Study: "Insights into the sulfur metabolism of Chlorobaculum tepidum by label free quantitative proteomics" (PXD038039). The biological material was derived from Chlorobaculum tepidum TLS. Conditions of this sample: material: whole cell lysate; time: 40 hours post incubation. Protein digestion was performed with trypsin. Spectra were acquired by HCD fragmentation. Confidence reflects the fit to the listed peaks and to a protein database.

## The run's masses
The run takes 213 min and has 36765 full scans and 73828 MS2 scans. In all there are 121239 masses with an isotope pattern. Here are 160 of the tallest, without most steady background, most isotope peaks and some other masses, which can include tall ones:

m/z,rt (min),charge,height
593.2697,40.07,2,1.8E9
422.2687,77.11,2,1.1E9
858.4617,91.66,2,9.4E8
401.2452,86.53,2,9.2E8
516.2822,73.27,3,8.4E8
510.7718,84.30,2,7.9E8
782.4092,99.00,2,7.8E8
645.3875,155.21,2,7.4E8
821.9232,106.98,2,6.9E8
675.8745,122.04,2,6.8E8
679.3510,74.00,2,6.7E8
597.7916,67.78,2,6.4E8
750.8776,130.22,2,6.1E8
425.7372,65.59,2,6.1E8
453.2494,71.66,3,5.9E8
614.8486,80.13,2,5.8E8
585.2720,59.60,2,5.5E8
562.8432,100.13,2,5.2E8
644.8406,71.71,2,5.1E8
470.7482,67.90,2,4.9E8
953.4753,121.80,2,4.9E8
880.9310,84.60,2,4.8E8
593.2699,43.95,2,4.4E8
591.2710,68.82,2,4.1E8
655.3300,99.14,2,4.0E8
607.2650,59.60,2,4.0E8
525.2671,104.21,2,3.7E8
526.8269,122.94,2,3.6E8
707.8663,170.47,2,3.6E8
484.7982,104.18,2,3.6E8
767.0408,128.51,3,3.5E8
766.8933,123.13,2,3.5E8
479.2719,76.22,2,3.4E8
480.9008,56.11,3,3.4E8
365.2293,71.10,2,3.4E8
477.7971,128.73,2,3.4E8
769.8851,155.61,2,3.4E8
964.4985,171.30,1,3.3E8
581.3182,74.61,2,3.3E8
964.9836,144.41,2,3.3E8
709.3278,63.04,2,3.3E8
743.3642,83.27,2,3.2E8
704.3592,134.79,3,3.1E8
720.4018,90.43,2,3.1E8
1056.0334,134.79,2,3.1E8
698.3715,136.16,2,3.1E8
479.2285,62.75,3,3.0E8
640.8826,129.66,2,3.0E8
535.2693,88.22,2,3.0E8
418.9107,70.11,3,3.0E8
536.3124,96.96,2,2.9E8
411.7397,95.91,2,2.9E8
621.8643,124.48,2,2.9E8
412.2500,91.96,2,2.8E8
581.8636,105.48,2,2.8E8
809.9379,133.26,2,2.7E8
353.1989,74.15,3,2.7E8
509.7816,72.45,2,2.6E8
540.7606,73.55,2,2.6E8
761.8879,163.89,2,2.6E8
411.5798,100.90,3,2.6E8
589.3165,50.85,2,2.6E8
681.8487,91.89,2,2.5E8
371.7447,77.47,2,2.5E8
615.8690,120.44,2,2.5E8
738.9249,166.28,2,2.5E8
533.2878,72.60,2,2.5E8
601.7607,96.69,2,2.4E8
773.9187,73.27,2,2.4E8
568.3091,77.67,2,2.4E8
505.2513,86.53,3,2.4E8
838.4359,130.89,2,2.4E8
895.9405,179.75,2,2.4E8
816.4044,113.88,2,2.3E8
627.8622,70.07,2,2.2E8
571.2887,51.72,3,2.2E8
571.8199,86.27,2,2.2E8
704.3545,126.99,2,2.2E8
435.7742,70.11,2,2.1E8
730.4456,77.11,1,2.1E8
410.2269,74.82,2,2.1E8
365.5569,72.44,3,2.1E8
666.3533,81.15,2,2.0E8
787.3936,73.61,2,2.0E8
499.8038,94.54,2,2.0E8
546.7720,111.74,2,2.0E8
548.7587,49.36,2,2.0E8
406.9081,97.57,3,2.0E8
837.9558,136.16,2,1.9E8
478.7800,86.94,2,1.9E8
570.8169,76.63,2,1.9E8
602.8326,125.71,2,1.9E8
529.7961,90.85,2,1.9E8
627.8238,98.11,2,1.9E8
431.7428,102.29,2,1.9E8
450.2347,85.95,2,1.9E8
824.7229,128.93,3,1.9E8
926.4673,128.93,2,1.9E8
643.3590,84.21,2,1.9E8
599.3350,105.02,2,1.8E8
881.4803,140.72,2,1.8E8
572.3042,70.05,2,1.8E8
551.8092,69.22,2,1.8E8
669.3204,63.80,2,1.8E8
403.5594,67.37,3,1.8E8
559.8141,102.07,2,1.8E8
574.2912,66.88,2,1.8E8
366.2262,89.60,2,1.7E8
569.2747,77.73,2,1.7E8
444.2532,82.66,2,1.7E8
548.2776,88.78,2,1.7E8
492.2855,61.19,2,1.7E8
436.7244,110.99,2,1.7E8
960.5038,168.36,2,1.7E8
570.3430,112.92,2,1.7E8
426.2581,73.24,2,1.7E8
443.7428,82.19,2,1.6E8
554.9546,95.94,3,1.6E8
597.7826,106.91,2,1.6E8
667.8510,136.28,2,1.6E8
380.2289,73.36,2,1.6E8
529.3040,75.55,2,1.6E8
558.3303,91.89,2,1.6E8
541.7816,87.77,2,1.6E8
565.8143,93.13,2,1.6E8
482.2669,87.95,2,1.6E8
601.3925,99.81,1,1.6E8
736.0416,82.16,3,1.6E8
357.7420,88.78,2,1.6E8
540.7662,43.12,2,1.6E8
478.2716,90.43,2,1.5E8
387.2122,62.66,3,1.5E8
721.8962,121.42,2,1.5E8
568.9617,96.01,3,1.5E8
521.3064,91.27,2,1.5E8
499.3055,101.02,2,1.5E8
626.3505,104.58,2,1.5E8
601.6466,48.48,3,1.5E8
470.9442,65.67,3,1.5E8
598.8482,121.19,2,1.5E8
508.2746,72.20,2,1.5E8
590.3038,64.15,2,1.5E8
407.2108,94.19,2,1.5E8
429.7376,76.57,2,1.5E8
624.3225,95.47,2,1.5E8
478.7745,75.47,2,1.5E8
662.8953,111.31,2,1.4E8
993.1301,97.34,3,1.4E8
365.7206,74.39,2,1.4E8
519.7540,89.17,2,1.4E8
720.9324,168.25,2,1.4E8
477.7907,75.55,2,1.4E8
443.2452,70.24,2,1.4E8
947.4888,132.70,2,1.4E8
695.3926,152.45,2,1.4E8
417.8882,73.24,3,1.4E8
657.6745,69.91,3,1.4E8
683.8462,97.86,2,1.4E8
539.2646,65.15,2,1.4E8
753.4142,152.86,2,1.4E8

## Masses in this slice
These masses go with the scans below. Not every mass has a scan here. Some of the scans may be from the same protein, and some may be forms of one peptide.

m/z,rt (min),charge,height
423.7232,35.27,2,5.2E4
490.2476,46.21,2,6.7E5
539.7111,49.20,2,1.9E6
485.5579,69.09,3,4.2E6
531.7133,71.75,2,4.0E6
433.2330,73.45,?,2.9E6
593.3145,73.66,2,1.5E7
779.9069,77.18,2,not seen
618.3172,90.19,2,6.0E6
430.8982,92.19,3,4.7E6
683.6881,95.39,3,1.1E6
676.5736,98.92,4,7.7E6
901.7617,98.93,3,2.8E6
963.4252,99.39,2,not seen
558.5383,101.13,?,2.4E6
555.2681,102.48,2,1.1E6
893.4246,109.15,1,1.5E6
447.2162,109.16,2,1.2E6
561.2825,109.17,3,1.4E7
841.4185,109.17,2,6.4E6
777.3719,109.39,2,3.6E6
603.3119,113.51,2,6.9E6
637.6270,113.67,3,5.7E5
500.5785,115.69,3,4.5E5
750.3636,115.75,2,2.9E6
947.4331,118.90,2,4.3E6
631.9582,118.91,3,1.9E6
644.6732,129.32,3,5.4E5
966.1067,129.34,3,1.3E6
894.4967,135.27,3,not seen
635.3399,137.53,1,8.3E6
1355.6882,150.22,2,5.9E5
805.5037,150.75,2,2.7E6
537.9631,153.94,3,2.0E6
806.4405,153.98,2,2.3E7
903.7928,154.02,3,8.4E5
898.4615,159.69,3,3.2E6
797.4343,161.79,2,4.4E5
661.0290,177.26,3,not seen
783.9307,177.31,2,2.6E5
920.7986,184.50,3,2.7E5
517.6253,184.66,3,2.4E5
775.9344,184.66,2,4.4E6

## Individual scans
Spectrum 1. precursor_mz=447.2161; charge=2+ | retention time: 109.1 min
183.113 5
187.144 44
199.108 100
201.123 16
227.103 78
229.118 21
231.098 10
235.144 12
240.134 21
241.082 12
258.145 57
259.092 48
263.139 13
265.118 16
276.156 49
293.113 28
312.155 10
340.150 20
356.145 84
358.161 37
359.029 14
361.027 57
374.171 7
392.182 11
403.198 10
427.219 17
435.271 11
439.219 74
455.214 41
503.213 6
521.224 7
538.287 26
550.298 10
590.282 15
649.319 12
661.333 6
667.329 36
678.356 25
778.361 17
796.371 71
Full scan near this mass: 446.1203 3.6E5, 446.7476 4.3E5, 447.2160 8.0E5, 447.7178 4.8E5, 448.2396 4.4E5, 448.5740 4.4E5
ID: PEEVYEK
Reliability: 99%
Other candidates: -
Protein: arsenite-transporting ATPase (CT0980, Q8KDR5)
Annotated peaks:
199.108	a2
201.123	internal EV-CO
227.103	b2
229.118	internal EV
231.098	internal EE-CO
235.144	internal VY-CO
241.082	internal EE-H2O
258.145	y2-H2O
259.092	internal EE
263.139	internal VY
265.118	internal YE-CO
276.156	y2
293.113	internal YE
340.150	internal EEV-H2O
356.145	b3
358.161	internal EEV
374.171	internal EVY-H2O
392.182	internal EVY
427.219	a4
439.219	y3
455.214	b4
521.224	internal EEVY
538.287	y4
649.319	y5-H2O
667.329	y5
778.361	y6-H2O
796.371	y6

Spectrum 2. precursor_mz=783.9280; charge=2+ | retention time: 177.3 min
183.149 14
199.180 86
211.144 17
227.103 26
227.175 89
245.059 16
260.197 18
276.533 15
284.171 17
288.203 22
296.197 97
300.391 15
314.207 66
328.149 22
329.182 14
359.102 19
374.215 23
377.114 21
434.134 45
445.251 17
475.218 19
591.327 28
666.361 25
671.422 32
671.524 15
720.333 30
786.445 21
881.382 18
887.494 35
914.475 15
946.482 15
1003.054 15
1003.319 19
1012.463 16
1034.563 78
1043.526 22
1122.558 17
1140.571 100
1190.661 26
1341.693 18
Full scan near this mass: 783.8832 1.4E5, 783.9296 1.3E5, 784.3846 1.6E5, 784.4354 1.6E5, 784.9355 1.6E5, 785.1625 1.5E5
ID: LLSLPETFGW[Oxidation]FIK
Reliability: 70%
Other candidates: anything else, 30%
Protein: arsenite-transporting ATPase (CT0980, Q8KDR5), if the peptide is right
Annotated peaks:
183.149	internal LP-CO
199.180	a2
211.144	internal LP
227.103	internal PE
227.175	b2
260.197	y2
296.197	b3-H2O
314.207	b3
328.149	internal PET
475.218	internal PETF
591.327	y4-H2O
666.361	y5
914.475	y7
1043.526	y8
1122.558	y9-H2O
1140.571	y9

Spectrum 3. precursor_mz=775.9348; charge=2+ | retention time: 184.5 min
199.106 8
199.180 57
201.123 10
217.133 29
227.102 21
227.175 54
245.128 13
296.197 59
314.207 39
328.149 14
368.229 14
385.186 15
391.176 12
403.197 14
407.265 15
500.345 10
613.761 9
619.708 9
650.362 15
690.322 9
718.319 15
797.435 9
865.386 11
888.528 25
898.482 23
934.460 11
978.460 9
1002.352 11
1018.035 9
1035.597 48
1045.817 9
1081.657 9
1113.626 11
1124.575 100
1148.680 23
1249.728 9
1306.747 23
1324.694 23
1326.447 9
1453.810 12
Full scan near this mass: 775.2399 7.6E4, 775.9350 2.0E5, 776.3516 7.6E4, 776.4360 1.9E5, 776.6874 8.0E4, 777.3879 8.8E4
ID: LLSLPETFGWFIK
Reliability: 99%
Other candidates: -
Protein: arsenite-transporting ATPase (CT0980, Q8KDR5)
Annotated peaks:
199.106	internal PE-CO
199.180	a2
201.123	internal LS
227.102	internal PE
227.175	b2
296.197	b3-H2O
314.207	b3
328.149	internal PET
391.176	internal FGW
407.265	y3
650.362	y5
718.319	internal PETFGW
797.435	y6
898.482	y7
1124.575	y9
1324.694	y11

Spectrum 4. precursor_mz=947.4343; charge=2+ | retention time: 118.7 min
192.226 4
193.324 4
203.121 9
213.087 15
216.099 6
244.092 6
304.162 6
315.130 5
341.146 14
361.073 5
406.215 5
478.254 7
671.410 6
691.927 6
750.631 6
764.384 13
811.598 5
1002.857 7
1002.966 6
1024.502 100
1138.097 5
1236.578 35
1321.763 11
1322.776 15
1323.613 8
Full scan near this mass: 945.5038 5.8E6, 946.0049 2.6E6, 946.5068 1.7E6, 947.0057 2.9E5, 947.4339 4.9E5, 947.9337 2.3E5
ID: VMPDQSPDPYFQQWR
Reliability: 90%
Other candidates: -
Protein: arsenite-transporting ATPase (CT0980, Q8KDR5)
Annotated peaks:
203.121	a2
213.087	internal PD
216.099	internal QS
244.092	internal DQ
341.146	internal PDQ
764.384	y5
1024.502	y7
1236.578	y9
1323.613	y10

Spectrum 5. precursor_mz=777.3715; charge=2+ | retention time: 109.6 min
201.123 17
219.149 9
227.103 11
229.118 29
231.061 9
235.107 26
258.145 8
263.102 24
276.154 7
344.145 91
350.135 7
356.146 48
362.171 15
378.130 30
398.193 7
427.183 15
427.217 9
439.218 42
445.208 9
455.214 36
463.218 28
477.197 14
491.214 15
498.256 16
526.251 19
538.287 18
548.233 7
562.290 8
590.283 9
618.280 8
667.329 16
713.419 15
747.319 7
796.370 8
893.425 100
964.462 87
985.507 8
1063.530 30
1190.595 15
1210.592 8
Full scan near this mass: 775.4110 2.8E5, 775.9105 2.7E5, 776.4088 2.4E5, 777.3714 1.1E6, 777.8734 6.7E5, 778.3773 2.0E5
Relative to scan 1, this peptide measures about 660.31 Da heavier. Recurring here: that scan's y2, y3, y4, y5 and y6.
ID: LDDFVAPEEVYEK
Reliability: 99%
Other candidates: -
Protein: arsenite-transporting ATPase (CT0980, Q8KDR5)
Annotated peaks:
201.123	a2
227.103	internal PE
229.118	b2
231.061	internal DD
235.107	internal DF-CO
258.145	y2-H2O
263.102	internal DF
276.154	y2
344.145	b3
356.146	internal PEE
362.171	internal DFV
378.130	internal DDF
427.183	internal APEE
439.218	y3
455.214	internal PEEV
463.218	a4
477.197	internal DDFV
491.214	b4
538.287	y4
562.290	a5
590.283	b5
618.280	internal PEEVY
667.329	y5
747.319	internal PEEVYE
796.370	y6
893.425	y7
964.462	y8
1063.530	y9
1210.592	y10

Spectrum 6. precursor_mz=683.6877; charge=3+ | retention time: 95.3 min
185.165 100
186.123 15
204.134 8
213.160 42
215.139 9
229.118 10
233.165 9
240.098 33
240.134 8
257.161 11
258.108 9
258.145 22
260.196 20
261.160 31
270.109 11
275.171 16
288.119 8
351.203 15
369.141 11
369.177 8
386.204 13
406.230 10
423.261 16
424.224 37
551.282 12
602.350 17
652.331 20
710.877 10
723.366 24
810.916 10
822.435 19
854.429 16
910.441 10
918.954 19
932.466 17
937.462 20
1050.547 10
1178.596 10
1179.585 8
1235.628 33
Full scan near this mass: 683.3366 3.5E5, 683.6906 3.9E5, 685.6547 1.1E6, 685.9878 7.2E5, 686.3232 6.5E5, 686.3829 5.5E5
ID: LVESAEGKGQLDVATFEQK
Reliability: 99%
Other candidates: -
Protein: Cysteine--tRNA ligase (cysS, Q8KAK2)
Annotated peaks:
185.165	a2
186.123	internal GK
213.160	b2
229.118	internal VE
240.098	internal EQ-H2O
257.161	y2-H2O
258.108	internal EQ
258.145	y2-NH3
270.109	internal ESA-H2O
275.171	y2
288.119	internal ESA
386.204	y3-H2O
551.282	y4
652.331	y5
710.877	y13++
723.366	y6
810.916	y15++
822.435	y7
854.429	y16++
910.441	y17-NH3++
918.954	y17++
937.462	y8
1050.547	y9
1178.596	y10
1235.628	y11

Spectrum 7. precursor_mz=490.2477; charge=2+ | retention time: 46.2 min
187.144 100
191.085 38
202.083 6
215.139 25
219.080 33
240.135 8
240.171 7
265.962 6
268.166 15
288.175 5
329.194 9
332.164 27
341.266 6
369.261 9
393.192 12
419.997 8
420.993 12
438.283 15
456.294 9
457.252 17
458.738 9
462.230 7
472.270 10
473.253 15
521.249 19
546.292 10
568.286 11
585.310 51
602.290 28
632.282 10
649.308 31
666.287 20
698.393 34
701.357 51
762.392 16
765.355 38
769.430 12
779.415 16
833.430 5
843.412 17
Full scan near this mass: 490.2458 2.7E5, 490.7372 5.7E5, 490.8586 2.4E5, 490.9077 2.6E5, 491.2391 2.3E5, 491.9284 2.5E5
ID: TIVGM[Oxidation]TADR
Reliability: 90%
Other candidates: -
Protein: Transporter, putative (CT0934, Q8KDW0)
Annotated peaks:
187.144	a2
215.139	b2
462.230	y4
602.290	y6-CH4SO
666.287	y6
701.357	y7-CH4SO
765.355	y7
Likely co-fragmented peptide: M[Oxidation]AIQQAM[Oxidation]R, charge 2, m/z 490.74; its peaks: b2 219.080, b3 332.164, y3 393.192, y4 521.249, y5 649.308, y6 762.392, y7 833.430

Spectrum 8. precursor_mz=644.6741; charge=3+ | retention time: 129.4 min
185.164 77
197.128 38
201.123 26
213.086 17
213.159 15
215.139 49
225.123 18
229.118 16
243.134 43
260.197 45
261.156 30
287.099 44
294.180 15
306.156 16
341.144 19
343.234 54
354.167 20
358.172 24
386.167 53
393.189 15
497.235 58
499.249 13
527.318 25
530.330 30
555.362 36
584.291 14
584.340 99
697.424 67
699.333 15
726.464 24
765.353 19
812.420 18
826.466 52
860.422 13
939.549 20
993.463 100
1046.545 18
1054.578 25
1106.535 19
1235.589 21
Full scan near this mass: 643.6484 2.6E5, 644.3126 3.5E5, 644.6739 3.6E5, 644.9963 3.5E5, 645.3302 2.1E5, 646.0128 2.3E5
ID: PAHSLGDSLDIELGPSPVK
Reliability: 99%
Other candidates: -
Protein: arsenite-transporting ATPase (CT0980, Q8KDR5)
Annotated peaks:
197.128	internal PV
201.123	internal SL
215.139	internal IE-CO
225.123	internal IE-H2O
229.118	internal LD
243.134	internal IE
306.156	b3
343.234	y3
393.189	b4
497.235	b10++
527.318	y5
584.340	y6
697.424	y7
765.353	b8
826.466	y8
860.422	b9-H2O
939.549	y9
993.463	b10
1054.578	y10
1235.589	b12

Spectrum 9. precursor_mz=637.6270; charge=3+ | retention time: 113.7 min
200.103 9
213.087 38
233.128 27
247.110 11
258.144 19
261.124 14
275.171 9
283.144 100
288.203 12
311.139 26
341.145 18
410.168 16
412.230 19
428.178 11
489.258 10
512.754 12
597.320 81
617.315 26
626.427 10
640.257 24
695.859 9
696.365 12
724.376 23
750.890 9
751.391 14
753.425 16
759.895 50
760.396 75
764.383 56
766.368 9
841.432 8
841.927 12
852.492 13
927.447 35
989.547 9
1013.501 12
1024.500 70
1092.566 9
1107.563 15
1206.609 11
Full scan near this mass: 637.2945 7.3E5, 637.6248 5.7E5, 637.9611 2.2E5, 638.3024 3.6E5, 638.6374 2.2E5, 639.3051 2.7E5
ID: VM[Oxidation]PDQSPDPYFQQWR with an M+1 precursor
Reliability: 90%
Other candidates: -
Protein: arsenite-transporting ATPase (CT0980, Q8KDR5)
Annotated peaks:
247.110	b2
341.145	internal PDQ
428.178	internal PDQS
489.258	y3
512.754	y7++
617.315	y4
640.257	internal PDQSPD
764.383	y5
927.447	y6
1024.500	y7

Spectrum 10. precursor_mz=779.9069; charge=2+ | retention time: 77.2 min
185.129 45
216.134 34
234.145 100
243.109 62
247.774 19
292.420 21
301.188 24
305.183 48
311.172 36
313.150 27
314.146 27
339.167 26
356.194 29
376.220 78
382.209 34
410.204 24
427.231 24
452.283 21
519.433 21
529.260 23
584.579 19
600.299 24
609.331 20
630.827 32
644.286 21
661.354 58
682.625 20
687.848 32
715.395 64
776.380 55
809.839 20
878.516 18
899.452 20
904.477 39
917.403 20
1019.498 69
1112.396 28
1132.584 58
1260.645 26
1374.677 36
ID: ALNGALDKDGLDAASK
Reliability: 99%
Other candidates: -
Protein: Cysteine--tRNA ligase (cysS, Q8KAK2)
Annotated peaks:
185.129	b2
216.134	y2-H2O
234.145	y2
243.109	internal NGA
305.183	y3
339.167	b4-NH3
356.194	b4
376.220	y4
410.204	b5-NH3
427.231	b5
630.827	y13++
661.354	y7
687.848	y14++
776.380	y8
904.477	y9
1019.498	y10
1132.584	y11
1260.645	y13
1374.677	y14

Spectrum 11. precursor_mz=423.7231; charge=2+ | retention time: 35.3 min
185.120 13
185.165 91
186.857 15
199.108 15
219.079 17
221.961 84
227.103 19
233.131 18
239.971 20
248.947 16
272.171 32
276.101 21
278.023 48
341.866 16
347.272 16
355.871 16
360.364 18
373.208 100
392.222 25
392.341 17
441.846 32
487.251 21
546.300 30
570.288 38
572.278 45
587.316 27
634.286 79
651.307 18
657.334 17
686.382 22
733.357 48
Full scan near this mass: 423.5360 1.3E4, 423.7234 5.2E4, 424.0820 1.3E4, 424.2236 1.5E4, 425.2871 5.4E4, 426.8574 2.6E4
ID: LVM[Oxidation]NPEK
Reliability: 99%
Other candidates: -
Protein: arsenite-transporting ATPase (CT0980, Q8KDR5)
Annotated peaks:
185.165	a2
373.208	y3
487.251	y4
570.288	y5-CH4SO
634.286	y5
733.357	y6

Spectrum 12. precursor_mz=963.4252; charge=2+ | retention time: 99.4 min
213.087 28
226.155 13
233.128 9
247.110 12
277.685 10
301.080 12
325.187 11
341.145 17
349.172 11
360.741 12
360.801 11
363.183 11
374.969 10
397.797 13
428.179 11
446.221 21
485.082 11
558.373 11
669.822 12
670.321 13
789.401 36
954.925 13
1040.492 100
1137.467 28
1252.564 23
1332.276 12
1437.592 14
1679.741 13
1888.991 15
ID: VM[Oxidation]PDQSPDPYFQQW[Oxidation]R
Reliability: 35%
Other candidates: anything else, 65%
Protein: arsenite-transporting ATPase (CT0980, Q8KDR5), if the peptide is right
Annotated peaks:
247.110	b2
341.145	internal PDQ
428.179	internal PDQS
954.925	parent-NH3++
1040.492	y7
1252.564	y9
1679.741	y13

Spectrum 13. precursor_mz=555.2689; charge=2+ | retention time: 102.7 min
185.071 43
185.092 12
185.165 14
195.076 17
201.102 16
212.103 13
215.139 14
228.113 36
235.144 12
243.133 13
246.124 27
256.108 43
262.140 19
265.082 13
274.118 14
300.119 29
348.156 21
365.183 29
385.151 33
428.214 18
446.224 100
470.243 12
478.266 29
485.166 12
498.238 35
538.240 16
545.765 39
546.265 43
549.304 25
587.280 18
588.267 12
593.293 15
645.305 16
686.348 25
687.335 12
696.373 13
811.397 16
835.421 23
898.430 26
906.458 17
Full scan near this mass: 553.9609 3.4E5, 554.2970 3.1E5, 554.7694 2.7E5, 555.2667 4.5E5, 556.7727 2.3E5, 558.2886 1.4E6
ID: NPSDFALW[Dioxidation]K
Reliability: 90%
Other candidates: -
Protein: Cysteine--tRNA ligase (cysS, Q8KAK2)
Annotated peaks:
195.076	b2-NH3
212.103	b2
300.119	internal PSD
348.156	y2-NH3
365.183	y2
478.266	y3
546.265	parent-H2O++
549.304	y4
696.373	y5
811.397	y6
898.430	y7

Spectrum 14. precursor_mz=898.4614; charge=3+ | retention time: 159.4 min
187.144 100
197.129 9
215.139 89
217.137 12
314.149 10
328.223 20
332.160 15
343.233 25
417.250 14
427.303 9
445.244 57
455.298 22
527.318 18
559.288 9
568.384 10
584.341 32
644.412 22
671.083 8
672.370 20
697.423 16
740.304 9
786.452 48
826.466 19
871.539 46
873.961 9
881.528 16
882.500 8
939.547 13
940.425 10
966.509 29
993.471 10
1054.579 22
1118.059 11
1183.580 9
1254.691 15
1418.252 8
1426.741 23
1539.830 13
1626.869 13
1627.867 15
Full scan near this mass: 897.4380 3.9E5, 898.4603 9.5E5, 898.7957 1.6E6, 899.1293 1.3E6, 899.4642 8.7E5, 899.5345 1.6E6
Compared with scan 8, this peptide measures about 761.36 Da heavier. The peaks in common include scan 8's y3, y5, y6, y7, y8, y9 and y10.
ID: TLIMSTDPAHSLGDSLDIELGPSPVK
Reliability: 99%
Other candidates: -
Protein: arsenite-transporting ATPase (CT0980, Q8KDR5)
Annotated peaks:
187.144	a2
197.129	b2-H2O
215.139	b2
328.223	b3
343.233	y3
445.244	internal LIMS
527.318	y5
584.341	y6
697.423	y7
826.466	y8
939.547	y9
966.509	y19++
1054.579	y10
1118.059	y22++
1183.580	y23++
1254.691	y12
1426.741	y14
1539.830	y15
1626.869	y16
1627.867	y16 iso1

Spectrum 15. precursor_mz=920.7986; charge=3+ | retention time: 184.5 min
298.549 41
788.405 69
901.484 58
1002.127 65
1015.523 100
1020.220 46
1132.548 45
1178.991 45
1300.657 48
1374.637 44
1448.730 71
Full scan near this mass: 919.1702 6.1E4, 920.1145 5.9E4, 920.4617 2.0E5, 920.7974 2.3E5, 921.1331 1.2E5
ID: VAENLWGQEVSVFGDLNLNWDVVR with an M+1 precursor
Reliability: 60%
Other candidates: anything else, 40%
Protein: arsenite-transporting ATPase (CT0980, Q8KDR5), if the peptide is right
Annotated peaks:
788.405	y6
901.484	y7
1015.523	y8
1300.657	y11

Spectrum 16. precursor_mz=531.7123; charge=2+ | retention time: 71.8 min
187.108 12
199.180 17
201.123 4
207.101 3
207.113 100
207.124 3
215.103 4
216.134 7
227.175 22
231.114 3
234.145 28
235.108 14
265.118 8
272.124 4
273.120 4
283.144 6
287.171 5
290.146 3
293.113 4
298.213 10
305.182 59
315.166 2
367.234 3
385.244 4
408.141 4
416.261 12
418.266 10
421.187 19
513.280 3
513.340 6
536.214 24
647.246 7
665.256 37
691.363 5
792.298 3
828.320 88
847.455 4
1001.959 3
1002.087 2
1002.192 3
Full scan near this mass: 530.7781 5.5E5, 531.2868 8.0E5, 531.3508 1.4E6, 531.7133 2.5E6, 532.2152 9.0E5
ID: SFYEDMDR
Reliability: 99%
Other candidates: -
Protein: Cysteine--tRNA ligase (cysS, Q8KAK2)
Annotated peaks:
207.113	a2
235.108	b2
265.118	internal YE-CO
273.120	y2-NH3
290.146	y2
293.113	internal YE
408.141	internal YED
421.187	y3
536.214	y4
647.246	y5-H2O
665.256	y5
828.320	y6

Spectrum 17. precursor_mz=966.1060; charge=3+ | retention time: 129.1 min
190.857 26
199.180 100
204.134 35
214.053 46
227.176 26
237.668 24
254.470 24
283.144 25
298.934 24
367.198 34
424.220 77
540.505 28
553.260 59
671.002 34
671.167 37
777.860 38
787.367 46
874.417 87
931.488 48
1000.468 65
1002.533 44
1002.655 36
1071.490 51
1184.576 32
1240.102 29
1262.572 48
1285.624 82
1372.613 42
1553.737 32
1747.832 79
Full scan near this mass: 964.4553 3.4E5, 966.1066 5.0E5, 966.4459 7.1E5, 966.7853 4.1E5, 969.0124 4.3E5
ID: LIESGHAYESNGNVYFDVNSFEGYGK
Reliability: 90%
Other candidates: -
Protein: Cysteine--tRNA ligase (cysS, Q8KAK2)
Annotated peaks:
199.180	a2
204.134	y2
227.176	b2
367.198	y3
424.220	y4
553.260	y5
787.367	y7
1000.468	b9
1262.572	y11
1372.613	b13

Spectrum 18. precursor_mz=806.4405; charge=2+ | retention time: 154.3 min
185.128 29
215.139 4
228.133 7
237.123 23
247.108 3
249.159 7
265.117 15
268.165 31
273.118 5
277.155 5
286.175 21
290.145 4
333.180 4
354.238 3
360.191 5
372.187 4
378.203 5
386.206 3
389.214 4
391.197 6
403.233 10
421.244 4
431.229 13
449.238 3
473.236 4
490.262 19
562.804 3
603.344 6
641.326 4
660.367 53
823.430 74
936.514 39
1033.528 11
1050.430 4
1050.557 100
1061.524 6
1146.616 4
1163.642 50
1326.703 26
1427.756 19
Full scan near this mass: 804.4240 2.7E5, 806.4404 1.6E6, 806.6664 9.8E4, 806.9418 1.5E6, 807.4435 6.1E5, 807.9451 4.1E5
ID: ALTYLNLYGITVDR
Reliability: 99%
Other candidates: -
Protein: arsenite-transporting ATPase (CT0980, Q8KDR5)
Annotated peaks:
185.128	b2
215.139	internal LT
228.133	internal LN
237.123	internal TY-CO
247.108	internal TY-H2O
249.159	internal YL-CO
265.117	internal TY
268.165	b3-H2O
273.118	y2-NH3
277.155	internal YL
286.175	b3
290.145	y2
360.191	internal LTY-H2O
372.187	y3-NH3
378.203	internal LTY
389.214	y3
391.197	internal YLN
421.244	a4
431.229	b4-H2O
449.238	b4
473.236	y4-NH3
490.262	y4
603.344	y5
660.367	y6
823.430	y7
936.514	y8
1033.528	y9-NH3
1050.557	y9
1146.616	y10-NH3
1163.642	y10
1326.703	y11
1427.756	y12

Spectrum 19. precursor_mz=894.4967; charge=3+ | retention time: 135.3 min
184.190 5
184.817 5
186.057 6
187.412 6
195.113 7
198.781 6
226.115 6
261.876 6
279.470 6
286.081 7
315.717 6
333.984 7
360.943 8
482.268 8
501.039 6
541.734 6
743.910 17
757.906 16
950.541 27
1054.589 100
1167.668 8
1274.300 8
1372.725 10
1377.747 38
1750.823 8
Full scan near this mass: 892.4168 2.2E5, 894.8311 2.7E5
ID: LGVERPNIAPTATGHIPEQIALVER
Reliability: 60%
Other candidates: anything else, 40%
Protein: Cysteine--tRNA ligase (cysS, Q8KAK2), if the peptide is right
Annotated peaks:
757.906	b15++
950.541	b9
1054.589	y9
1167.668	y10
1377.747	b14

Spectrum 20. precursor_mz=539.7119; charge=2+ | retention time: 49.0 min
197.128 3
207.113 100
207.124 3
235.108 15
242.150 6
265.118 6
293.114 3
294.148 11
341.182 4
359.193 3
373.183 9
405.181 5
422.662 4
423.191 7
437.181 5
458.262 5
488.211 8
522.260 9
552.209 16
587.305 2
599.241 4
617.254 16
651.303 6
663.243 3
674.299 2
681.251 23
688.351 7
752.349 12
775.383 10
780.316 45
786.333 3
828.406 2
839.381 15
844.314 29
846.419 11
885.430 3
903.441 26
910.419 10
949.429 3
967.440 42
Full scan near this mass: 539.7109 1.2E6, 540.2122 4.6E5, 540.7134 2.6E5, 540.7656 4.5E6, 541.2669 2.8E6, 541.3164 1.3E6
Compared with scan 16, this peptide measures about 16.00 Da heavier. The peaks in common include that scan's b2. Moved by the same mass: scan 16's y3 to 437.181, y4 to 552.209, y5 to 681.251, y6 to 844.314.
ID: SFYEDM[Oxidation]DR
Reliability: 99%
Other candidates: -
Protein: Cysteine--tRNA ligase (cysS, Q8KAK2)
Annotated peaks:
207.113	a2
235.108	b2
373.183	y3-CH4SO
422.662	y6++
437.181	y3
488.211	y4-CH4SO
552.209	y4
617.254	y5-CH4SO
663.243	y5-H2O
681.251	y5
780.316	y6-CH4SO
844.314	y6

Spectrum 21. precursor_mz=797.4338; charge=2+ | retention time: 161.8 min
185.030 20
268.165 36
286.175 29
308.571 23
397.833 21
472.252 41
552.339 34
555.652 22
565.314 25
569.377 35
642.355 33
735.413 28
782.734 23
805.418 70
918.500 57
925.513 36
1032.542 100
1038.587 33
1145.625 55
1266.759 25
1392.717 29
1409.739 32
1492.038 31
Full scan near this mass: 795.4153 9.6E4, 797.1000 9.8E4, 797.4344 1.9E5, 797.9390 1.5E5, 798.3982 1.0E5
ID: ALTYLNLYGITVD[Dehydrated]R
Reliability: 45%
Other candidates: ALTYLNLYGIT[Dehydrated]VDR, 45%; anything else, 10%
Protein: arsenite-transporting ATPase (CT0980, Q8KDR5)
Annotated peaks (best match):
268.165	b3-H2O
286.175	b3
472.252	y4
642.355	y6
805.418	y7
918.500	y8
1032.542	y9
1145.625	y10
1392.717	y12-NH3
1409.739	y12

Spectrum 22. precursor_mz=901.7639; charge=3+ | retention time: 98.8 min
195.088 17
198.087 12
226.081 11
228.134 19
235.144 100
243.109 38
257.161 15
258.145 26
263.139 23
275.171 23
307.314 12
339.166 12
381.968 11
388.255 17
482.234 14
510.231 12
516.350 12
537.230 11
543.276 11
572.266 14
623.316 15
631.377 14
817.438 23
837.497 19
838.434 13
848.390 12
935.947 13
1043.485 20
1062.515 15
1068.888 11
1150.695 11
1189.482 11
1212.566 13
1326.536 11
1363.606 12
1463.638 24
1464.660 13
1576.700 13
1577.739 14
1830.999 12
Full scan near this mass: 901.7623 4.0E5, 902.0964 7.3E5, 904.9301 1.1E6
ID: YVQNITDVGHLTDDADEGEDKIQK
Reliability: 90%
Other candidates: -
Protein: Cysteine--tRNA ligase (cysS, Q8KAK2)
Annotated peaks:
195.088	internal GH
228.134	internal VQ
235.144	a2
243.109	internal QN
257.161	y2-H2O
258.145	y2-NH3
263.139	b2
275.171	y2
388.255	y3
516.350	y4
631.377	y5
817.438	y7
848.390	y15-H2O++
1043.485	y19++
1212.566	y22-NH3++
1463.638	y13

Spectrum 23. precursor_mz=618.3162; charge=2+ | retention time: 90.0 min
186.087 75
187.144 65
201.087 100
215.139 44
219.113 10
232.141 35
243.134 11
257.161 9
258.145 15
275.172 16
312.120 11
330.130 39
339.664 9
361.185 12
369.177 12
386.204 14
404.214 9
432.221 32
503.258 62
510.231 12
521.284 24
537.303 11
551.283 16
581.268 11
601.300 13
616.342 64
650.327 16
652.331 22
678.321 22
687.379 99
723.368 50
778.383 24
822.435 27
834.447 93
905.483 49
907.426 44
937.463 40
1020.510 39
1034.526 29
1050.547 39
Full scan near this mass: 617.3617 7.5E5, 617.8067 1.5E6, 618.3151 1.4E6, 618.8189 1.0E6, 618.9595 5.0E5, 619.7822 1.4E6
Relative to scan 6, the neutral mass is about 813.42 Da lighter. Shared peaks include that scan's y2, y4, y5, y6, y7, y8 and y9.
ID: GQLDVATFEQK
Reliability: 99%
Other candidates: -
Protein: Cysteine--tRNA ligase (cysS, Q8KAK2)
Annotated peaks:
186.087	b2
257.161	y2-H2O
258.145	y2-NH3
275.172	y2
386.204	y3-H2O
404.214	y3
551.283	y4
652.331	y5
723.368	y6
822.435	y7
937.463	y8
1050.547	y9
Likely co-fragmented peptide: AEEAFALAAEGR, charge 2, m/z 617.81; its peaks: b2 201.087, y2 232.141, b3 330.130, y3 361.185, y4 432.221, y5 503.258, y6 616.342, y7 687.379, y8 834.447, y9 905.483, y10 1034.526

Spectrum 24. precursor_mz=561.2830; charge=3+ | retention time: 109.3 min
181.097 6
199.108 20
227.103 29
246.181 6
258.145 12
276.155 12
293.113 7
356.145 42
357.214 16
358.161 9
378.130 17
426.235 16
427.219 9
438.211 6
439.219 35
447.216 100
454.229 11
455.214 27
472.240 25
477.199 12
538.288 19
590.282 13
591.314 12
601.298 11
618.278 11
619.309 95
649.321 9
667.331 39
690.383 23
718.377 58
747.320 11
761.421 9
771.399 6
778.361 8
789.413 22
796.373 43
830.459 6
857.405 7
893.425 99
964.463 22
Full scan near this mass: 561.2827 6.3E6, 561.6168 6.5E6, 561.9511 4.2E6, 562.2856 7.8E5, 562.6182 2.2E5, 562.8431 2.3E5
Relative to scan 5, this peptide measures about 128.10 Da heavier. The peaks in common include that scan's y2, y3, y4, y5, y6, y7 and y8. Moved by the same mass: scan 5's b2 to 357.214 (b3 here), b3 to 472.240 (b4 here), b4 to 619.309 (b5 here), b5 to 718.377 (b6 here).
ID: KLDDFVAPEEVYEK
Reliability: 99%
Other candidates: -
Protein: arsenite-transporting ATPase (CT0980, Q8KDR5)
Annotated peaks:
199.108	internal PE-CO
227.103	internal PE
258.145	y2-H2O
276.155	y2
293.113	internal YE
356.145	internal PEE
357.214	b3
358.161	internal EEV
378.130	internal DDF
438.211	y7-H2O++
439.219	y3
447.216	y7++
454.229	b4-H2O
455.214	b4-NH3
472.240	b4
477.199	internal DDFV
538.288	y4
591.314	a5
601.298	b5-H2O
618.278	internal PEEVY
619.309	b5
649.321	y5-H2O
667.331	y5
690.383	a6
718.377	b6
747.320	internal PEEVYE
761.421	a7
771.399	b7-H2O
778.361	y6-H2O
789.413	b7
796.373	y6
893.425	y7
964.463	y8

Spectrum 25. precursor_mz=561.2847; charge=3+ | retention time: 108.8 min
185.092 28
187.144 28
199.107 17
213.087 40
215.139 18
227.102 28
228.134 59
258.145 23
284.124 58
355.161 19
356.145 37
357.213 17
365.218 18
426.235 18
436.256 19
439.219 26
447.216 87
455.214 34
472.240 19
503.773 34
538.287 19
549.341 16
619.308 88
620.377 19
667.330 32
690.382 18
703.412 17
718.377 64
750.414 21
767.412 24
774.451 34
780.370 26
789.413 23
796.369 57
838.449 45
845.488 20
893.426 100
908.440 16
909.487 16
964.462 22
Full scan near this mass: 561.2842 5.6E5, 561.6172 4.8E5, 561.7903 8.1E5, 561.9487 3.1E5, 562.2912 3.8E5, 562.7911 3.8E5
Same precursor as scan 24. The peaks in common include that scan's b7, y3, y4, y5, y6, y7, y7++ and y8.
ID: KLDDFVAPEEVYEK
Reliability: 99%
Other candidates: -
Protein: arsenite-transporting ATPase (CT0980, Q8KDR5)
Annotated peaks:
199.107	internal PE-CO
227.102	internal PE
258.145	y2-H2O
356.145	internal PEE
357.213	b3
439.219	y3
447.216	y7++
455.214	b4-NH3
472.240	b4
538.287	y4
619.308	b5
667.330	y5
690.382	a6
718.377	b6
789.413	b7
796.369	y6
893.426	y7
964.462	y8
Likely co-fragmented peptide: DPAAM[Oxidation]ALAFAK, charge 2, m/z 561.29; its peaks: b2 213.087, b3 284.124, b4 355.161, y3 365.218, y4 436.256, y5 549.341, y6 620.377, y7 767.412, y8 838.449, y9 909.487

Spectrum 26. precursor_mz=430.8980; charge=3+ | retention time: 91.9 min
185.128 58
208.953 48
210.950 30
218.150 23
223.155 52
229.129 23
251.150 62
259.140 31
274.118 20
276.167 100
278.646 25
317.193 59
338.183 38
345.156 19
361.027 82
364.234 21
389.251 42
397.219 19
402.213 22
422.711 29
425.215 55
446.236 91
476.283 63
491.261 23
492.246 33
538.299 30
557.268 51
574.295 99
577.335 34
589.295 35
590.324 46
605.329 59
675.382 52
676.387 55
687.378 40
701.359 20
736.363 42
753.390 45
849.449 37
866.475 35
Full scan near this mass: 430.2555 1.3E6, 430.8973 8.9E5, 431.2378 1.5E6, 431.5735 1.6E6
ID: SSLHIYNSLTR
Reliability: 99%
Other candidates: -
Protein: Cysteine--tRNA ligase (cysS, Q8KAK2)
Annotated peaks:
259.140	y2-NH3
276.167	y2
338.183	internal SLH
364.234	internal LHI
389.251	y3
397.219	a4
425.215	b4
476.283	y4
538.299	b5
590.324	y5
701.359	b6
736.363	y6-NH3
753.390	y6
849.449	y7-NH3
866.475	y7
Likely co-fragmented peptide: KTDFILQEAAR, charge 3, m/z 431.24; its peaks: y3 317.193, y4 446.236, b4 492.246, y5 574.295, b5 605.329, y6 687.378

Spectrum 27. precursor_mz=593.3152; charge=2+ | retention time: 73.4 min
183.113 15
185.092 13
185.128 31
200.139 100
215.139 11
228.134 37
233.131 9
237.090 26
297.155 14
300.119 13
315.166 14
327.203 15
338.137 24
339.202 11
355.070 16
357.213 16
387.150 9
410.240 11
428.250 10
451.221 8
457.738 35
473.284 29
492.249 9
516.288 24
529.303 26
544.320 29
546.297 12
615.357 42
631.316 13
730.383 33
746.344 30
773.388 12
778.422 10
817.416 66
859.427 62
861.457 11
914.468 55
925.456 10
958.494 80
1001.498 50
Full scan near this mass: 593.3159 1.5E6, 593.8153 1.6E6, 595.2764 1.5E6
ID: AISPSDAAGGLAR
Reliability: 99%
Other candidates: -
Protein: Transporter, putative (CT0934, Q8KDW0)
Annotated peaks:
185.128	b2
300.119	internal PSD
387.150	internal SPSD
457.738	y10++
473.284	y5
492.249	y11-H2O++
544.320	y6
615.357	y7
730.383	y8
817.416	y9
914.468	y10
1001.498	y11
Likely co-fragmented peptide: NIVIDDNQVR, charge 2, m/z 593.31; its peaks: b2 228.134, b3 327.203, y4 516.288, y5 631.316, y6 746.344, y7 859.427, y8 958.494

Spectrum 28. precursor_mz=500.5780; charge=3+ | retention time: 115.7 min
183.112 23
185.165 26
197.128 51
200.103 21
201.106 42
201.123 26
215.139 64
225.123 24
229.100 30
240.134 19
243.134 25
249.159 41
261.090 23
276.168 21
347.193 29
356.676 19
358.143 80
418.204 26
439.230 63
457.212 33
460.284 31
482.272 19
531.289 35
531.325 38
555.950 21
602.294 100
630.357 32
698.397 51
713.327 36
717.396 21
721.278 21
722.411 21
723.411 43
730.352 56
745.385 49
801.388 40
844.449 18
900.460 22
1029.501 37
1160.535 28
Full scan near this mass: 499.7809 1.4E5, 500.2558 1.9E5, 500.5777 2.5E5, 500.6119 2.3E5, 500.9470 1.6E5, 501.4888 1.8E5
ID: IEPMEVAQYYTR
Reliability: 99%
Other candidates: -
Protein: Cysteine--tRNA ligase (cysS, Q8KAK2)
Annotated peaks:
215.139	a2
225.123	b2-H2O
243.134	b2
276.168	y2
356.676	y5-H2O++
358.143	internal EPM
439.230	y3
457.212	internal PMEV
602.294	y4
713.327	y5-NH3
730.352	y5
801.388	y6
900.460	y7
1029.501	y8
1160.535	y9

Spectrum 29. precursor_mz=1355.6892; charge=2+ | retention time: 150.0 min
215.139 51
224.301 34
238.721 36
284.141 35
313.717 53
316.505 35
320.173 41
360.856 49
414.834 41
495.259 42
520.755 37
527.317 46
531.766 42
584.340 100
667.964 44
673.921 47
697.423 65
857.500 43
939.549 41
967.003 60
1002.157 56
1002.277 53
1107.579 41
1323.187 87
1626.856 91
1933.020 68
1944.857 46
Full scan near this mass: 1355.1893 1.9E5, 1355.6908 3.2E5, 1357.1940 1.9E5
ID: TLIM[Oxidation]STDPAHSLGDSLDIELGPSPVK with an M+1 precursor
Reliability: 60%
Other candidates: anything else, 40%
Protein: arsenite-transporting ATPase (CT0980, Q8KDR5), if the peptide is right
Annotated peaks:
215.139	b2
527.317	y5
584.340	y6
697.423	y7
939.549	y9
1323.187	parent-CH4SO++
1626.856	y16

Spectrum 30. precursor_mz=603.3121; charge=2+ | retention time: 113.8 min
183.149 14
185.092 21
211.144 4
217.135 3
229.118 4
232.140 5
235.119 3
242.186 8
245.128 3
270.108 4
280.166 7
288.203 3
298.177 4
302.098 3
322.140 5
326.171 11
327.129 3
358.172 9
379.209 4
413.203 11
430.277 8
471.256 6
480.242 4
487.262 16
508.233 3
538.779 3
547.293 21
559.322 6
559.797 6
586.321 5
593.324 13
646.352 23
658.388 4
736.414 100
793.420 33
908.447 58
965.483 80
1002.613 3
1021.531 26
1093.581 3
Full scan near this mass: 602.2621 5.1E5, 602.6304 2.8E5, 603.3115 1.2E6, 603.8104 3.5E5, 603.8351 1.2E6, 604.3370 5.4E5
ID: SPLDFSEAAIR
Reliability: 99%
Other candidates: -
Protein: Cysteine--tRNA ligase (cysS, Q8KAK2)
Annotated peaks:
185.092	b2
280.166	y5++
288.203	y2
298.177	b3
326.171	internal PLD
413.203	b4
430.277	y4
559.322	y5
559.797	y10++
646.352	y6
793.420	y7
908.447	y8
1021.531	y9
Likely co-fragmented peptide: LKGGDPFIFGR, charge 2, m/z 603.84; its peaks: y2 232.140, b2 242.186, y3 379.209, b5 471.256, y6 736.414, y9 965.483, y10 1093.581

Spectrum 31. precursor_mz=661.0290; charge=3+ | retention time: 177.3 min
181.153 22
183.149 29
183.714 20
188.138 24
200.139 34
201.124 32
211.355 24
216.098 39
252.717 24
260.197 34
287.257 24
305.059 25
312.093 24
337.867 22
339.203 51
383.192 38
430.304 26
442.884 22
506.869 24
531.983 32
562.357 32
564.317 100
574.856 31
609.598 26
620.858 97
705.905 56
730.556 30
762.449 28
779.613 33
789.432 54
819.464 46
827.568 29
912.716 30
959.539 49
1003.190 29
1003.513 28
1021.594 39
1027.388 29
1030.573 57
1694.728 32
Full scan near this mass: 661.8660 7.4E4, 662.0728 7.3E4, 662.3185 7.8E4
ID: SGAQNLFDSYAGKVLGILK
Reliability: 90%
Other candidates: -
Protein: Cysteine--tRNA ligase (cysS, Q8KAK2)
Annotated peaks:
216.098	b3
260.197	y2
430.304	y4
574.856	y11++
705.905	y13++
762.449	y14++
819.464	y15++
827.568	y8

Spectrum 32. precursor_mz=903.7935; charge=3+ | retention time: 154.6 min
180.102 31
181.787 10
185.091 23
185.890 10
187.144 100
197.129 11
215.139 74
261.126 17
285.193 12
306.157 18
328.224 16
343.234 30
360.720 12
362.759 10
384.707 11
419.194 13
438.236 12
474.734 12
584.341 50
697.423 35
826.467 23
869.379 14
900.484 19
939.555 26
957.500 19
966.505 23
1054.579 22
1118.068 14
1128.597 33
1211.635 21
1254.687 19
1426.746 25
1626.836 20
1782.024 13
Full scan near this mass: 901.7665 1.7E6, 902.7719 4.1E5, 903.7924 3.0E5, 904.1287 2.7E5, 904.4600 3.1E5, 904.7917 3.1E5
Relative to scan 14, the neutral mass is about 16.00 Da heavier. Shared peaks include scan 14's y7, y8, y9, y10, y12, y14, y19++ and y22++.
ID: TLIM[Oxidation]STDPAHSLGDSLDIELGPSPVK
Reliability: 99%
Other candidates: -
Protein: arsenite-transporting ATPase (CT0980, Q8KDR5)
Annotated peaks:
185.091	internal PS
187.144	a2
197.129	b2-H2O
215.139	b2
261.126	internal IM[Oxidation]
306.157	internal PAH
328.224	b3
343.234	y3
584.341	y6
697.423	y7
826.467	y8
939.555	y9
957.500	y19-H2O++
966.505	y19++
1054.579	y10
1118.068	y22++
1254.687	y12
1426.746	y14

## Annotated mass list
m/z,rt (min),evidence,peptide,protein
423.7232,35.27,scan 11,LVM[Oxidation]NPEK,arsenite-transporting ATPase (Q8KDR5)
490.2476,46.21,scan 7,TIVGM[Oxidation]TADR,"Transporter, putative (Q8KDW0)"
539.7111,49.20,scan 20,SFYEDM[Oxidation]DR,cysS
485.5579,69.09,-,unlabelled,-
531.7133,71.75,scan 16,SFYEDMDR,cysS
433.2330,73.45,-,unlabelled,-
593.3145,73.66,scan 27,AISPSDAAGGLAR,"Transporter, putative (Q8KDW0)"
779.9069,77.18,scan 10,ALNGALDKDGLDAASK,cysS
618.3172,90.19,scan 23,GQLDVATFEQK,cysS
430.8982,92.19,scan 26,SSLHIYNSLTR,cysS
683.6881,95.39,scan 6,LVESAEGKGQLDVATFEQK,cysS
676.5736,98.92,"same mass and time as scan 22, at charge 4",YVQNITDVGHLTDDADEGEDKIQK,cysS
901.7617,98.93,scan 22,YVQNITDVGHLTDDADEGEDKIQK,cysS
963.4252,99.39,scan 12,VM[Oxidation]PDQSPDPYFQQW[Oxidation]R (only a guess),"arsenite-transporting ATPase (Q8KDR5), if the peptide is right"
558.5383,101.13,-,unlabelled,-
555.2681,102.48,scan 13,NPSDFALW[Dioxidation]K,cysS
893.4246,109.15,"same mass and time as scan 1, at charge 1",PEEVYEK,arsenite-transporting ATPase (Q8KDR5)
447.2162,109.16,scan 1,PEEVYEK,arsenite-transporting ATPase (Q8KDR5)
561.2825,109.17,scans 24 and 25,KLDDFVAPEEVYEK,arsenite-transporting ATPase (Q8KDR5)
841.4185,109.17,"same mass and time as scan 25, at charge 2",KLDDFVAPEEVYEK,arsenite-transporting ATPase (Q8KDR5)
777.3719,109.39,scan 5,LDDFVAPEEVYEK,arsenite-transporting ATPase (Q8KDR5)
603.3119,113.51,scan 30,SPLDFSEAAIR,cysS
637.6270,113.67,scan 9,VM[Oxidation]PDQSPDPYFQQWR with an M+1 precursor,arsenite-transporting ATPase (Q8KDR5)
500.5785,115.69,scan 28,IEPMEVAQYYTR,cysS
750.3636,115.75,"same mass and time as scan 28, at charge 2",IEPMEVAQYYTR,cysS
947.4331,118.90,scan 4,VMPDQSPDPYFQQWR,arsenite-transporting ATPase (Q8KDR5)
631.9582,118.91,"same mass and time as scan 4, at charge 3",VMPDQSPDPYFQQWR,arsenite-transporting ATPase (Q8KDR5)
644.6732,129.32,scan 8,PAHSLGDSLDIELGPSPVK,arsenite-transporting ATPase (Q8KDR5)
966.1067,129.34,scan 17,LIESGHAYESNGNVYFDVNSFEGYGK,cysS
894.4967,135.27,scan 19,LGVERPNIAPTATGHIPEQIALVER (uncertain),"cysS, if the peptide is right"
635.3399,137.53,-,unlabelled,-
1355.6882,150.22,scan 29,TLIM[Oxidation]STDPAHSLGDSLDIELGPSPVK with an M+1 precursor (uncertain),"arsenite-transporting ATPase (Q8KDR5), if the peptide is right"
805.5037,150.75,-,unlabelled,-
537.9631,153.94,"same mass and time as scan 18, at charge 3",ALTYLNLYGITVDR,arsenite-transporting ATPase (Q8KDR5)
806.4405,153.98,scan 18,ALTYLNLYGITVDR,arsenite-transporting ATPase (Q8KDR5)
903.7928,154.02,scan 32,TLIM[Oxidation]STDPAHSLGDSLDIELGPSPVK,arsenite-transporting ATPase (Q8KDR5)
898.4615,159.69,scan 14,TLIMSTDPAHSLGDSLDIELGPSPVK,arsenite-transporting ATPase (Q8KDR5)
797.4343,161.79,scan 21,ALTYLNLYGITVD[Dehydrated]R (site uncertain),arsenite-transporting ATPase (Q8KDR5)
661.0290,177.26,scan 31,SGAQNLFDSYAGKVLGILK,cysS
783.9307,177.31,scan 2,LLSLPETFGW[Oxidation]FIK (uncertain),"arsenite-transporting ATPase (Q8KDR5), if the peptide is right"
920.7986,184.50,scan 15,VAENLWGQEVSVFGDLNLNWDVVR with an M+1 precursor (uncertain),"arsenite-transporting ATPase (Q8KDR5), if the peptide is right"
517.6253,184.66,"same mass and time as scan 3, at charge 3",LLSLPETFGWFIK,arsenite-transporting ATPase (Q8KDR5)
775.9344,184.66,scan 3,LLSLPETFGWFIK,arsenite-transporting ATPase (Q8KDR5)

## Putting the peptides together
- Scans 1, 3, 4, 5, 8, 9, 11, 14, 18, 21, 24, 25 and 32: 9 peptides of arsenite-transporting ATPase (CT0980, Q8KDR5). These scans cover residues 32-57, 142-154, 177-190, 215-221, 230-243 and 249-263 of its 395 residues. Scans 2, 12, 15 and 29 may belong here too.
- Scans 6, 10, 13, 16, 17, 20, 22, 23, 26, 28, 30 and 31: 11 peptides of Cysteine--tRNA ligase (cysS, Q8KAK2). These scans cover residues 2-12, 69-92, 99-118, 144-169, 193-201, 317-327, 343-361 and 385-419 of its 487 residues. Scan 19 may belong here too.
- Scans 7 and 27: 2 peptides of Transporter, putative (CT0934, Q8KDW0). These scans cover residues 272-284 and 548-556 of its 558 residues.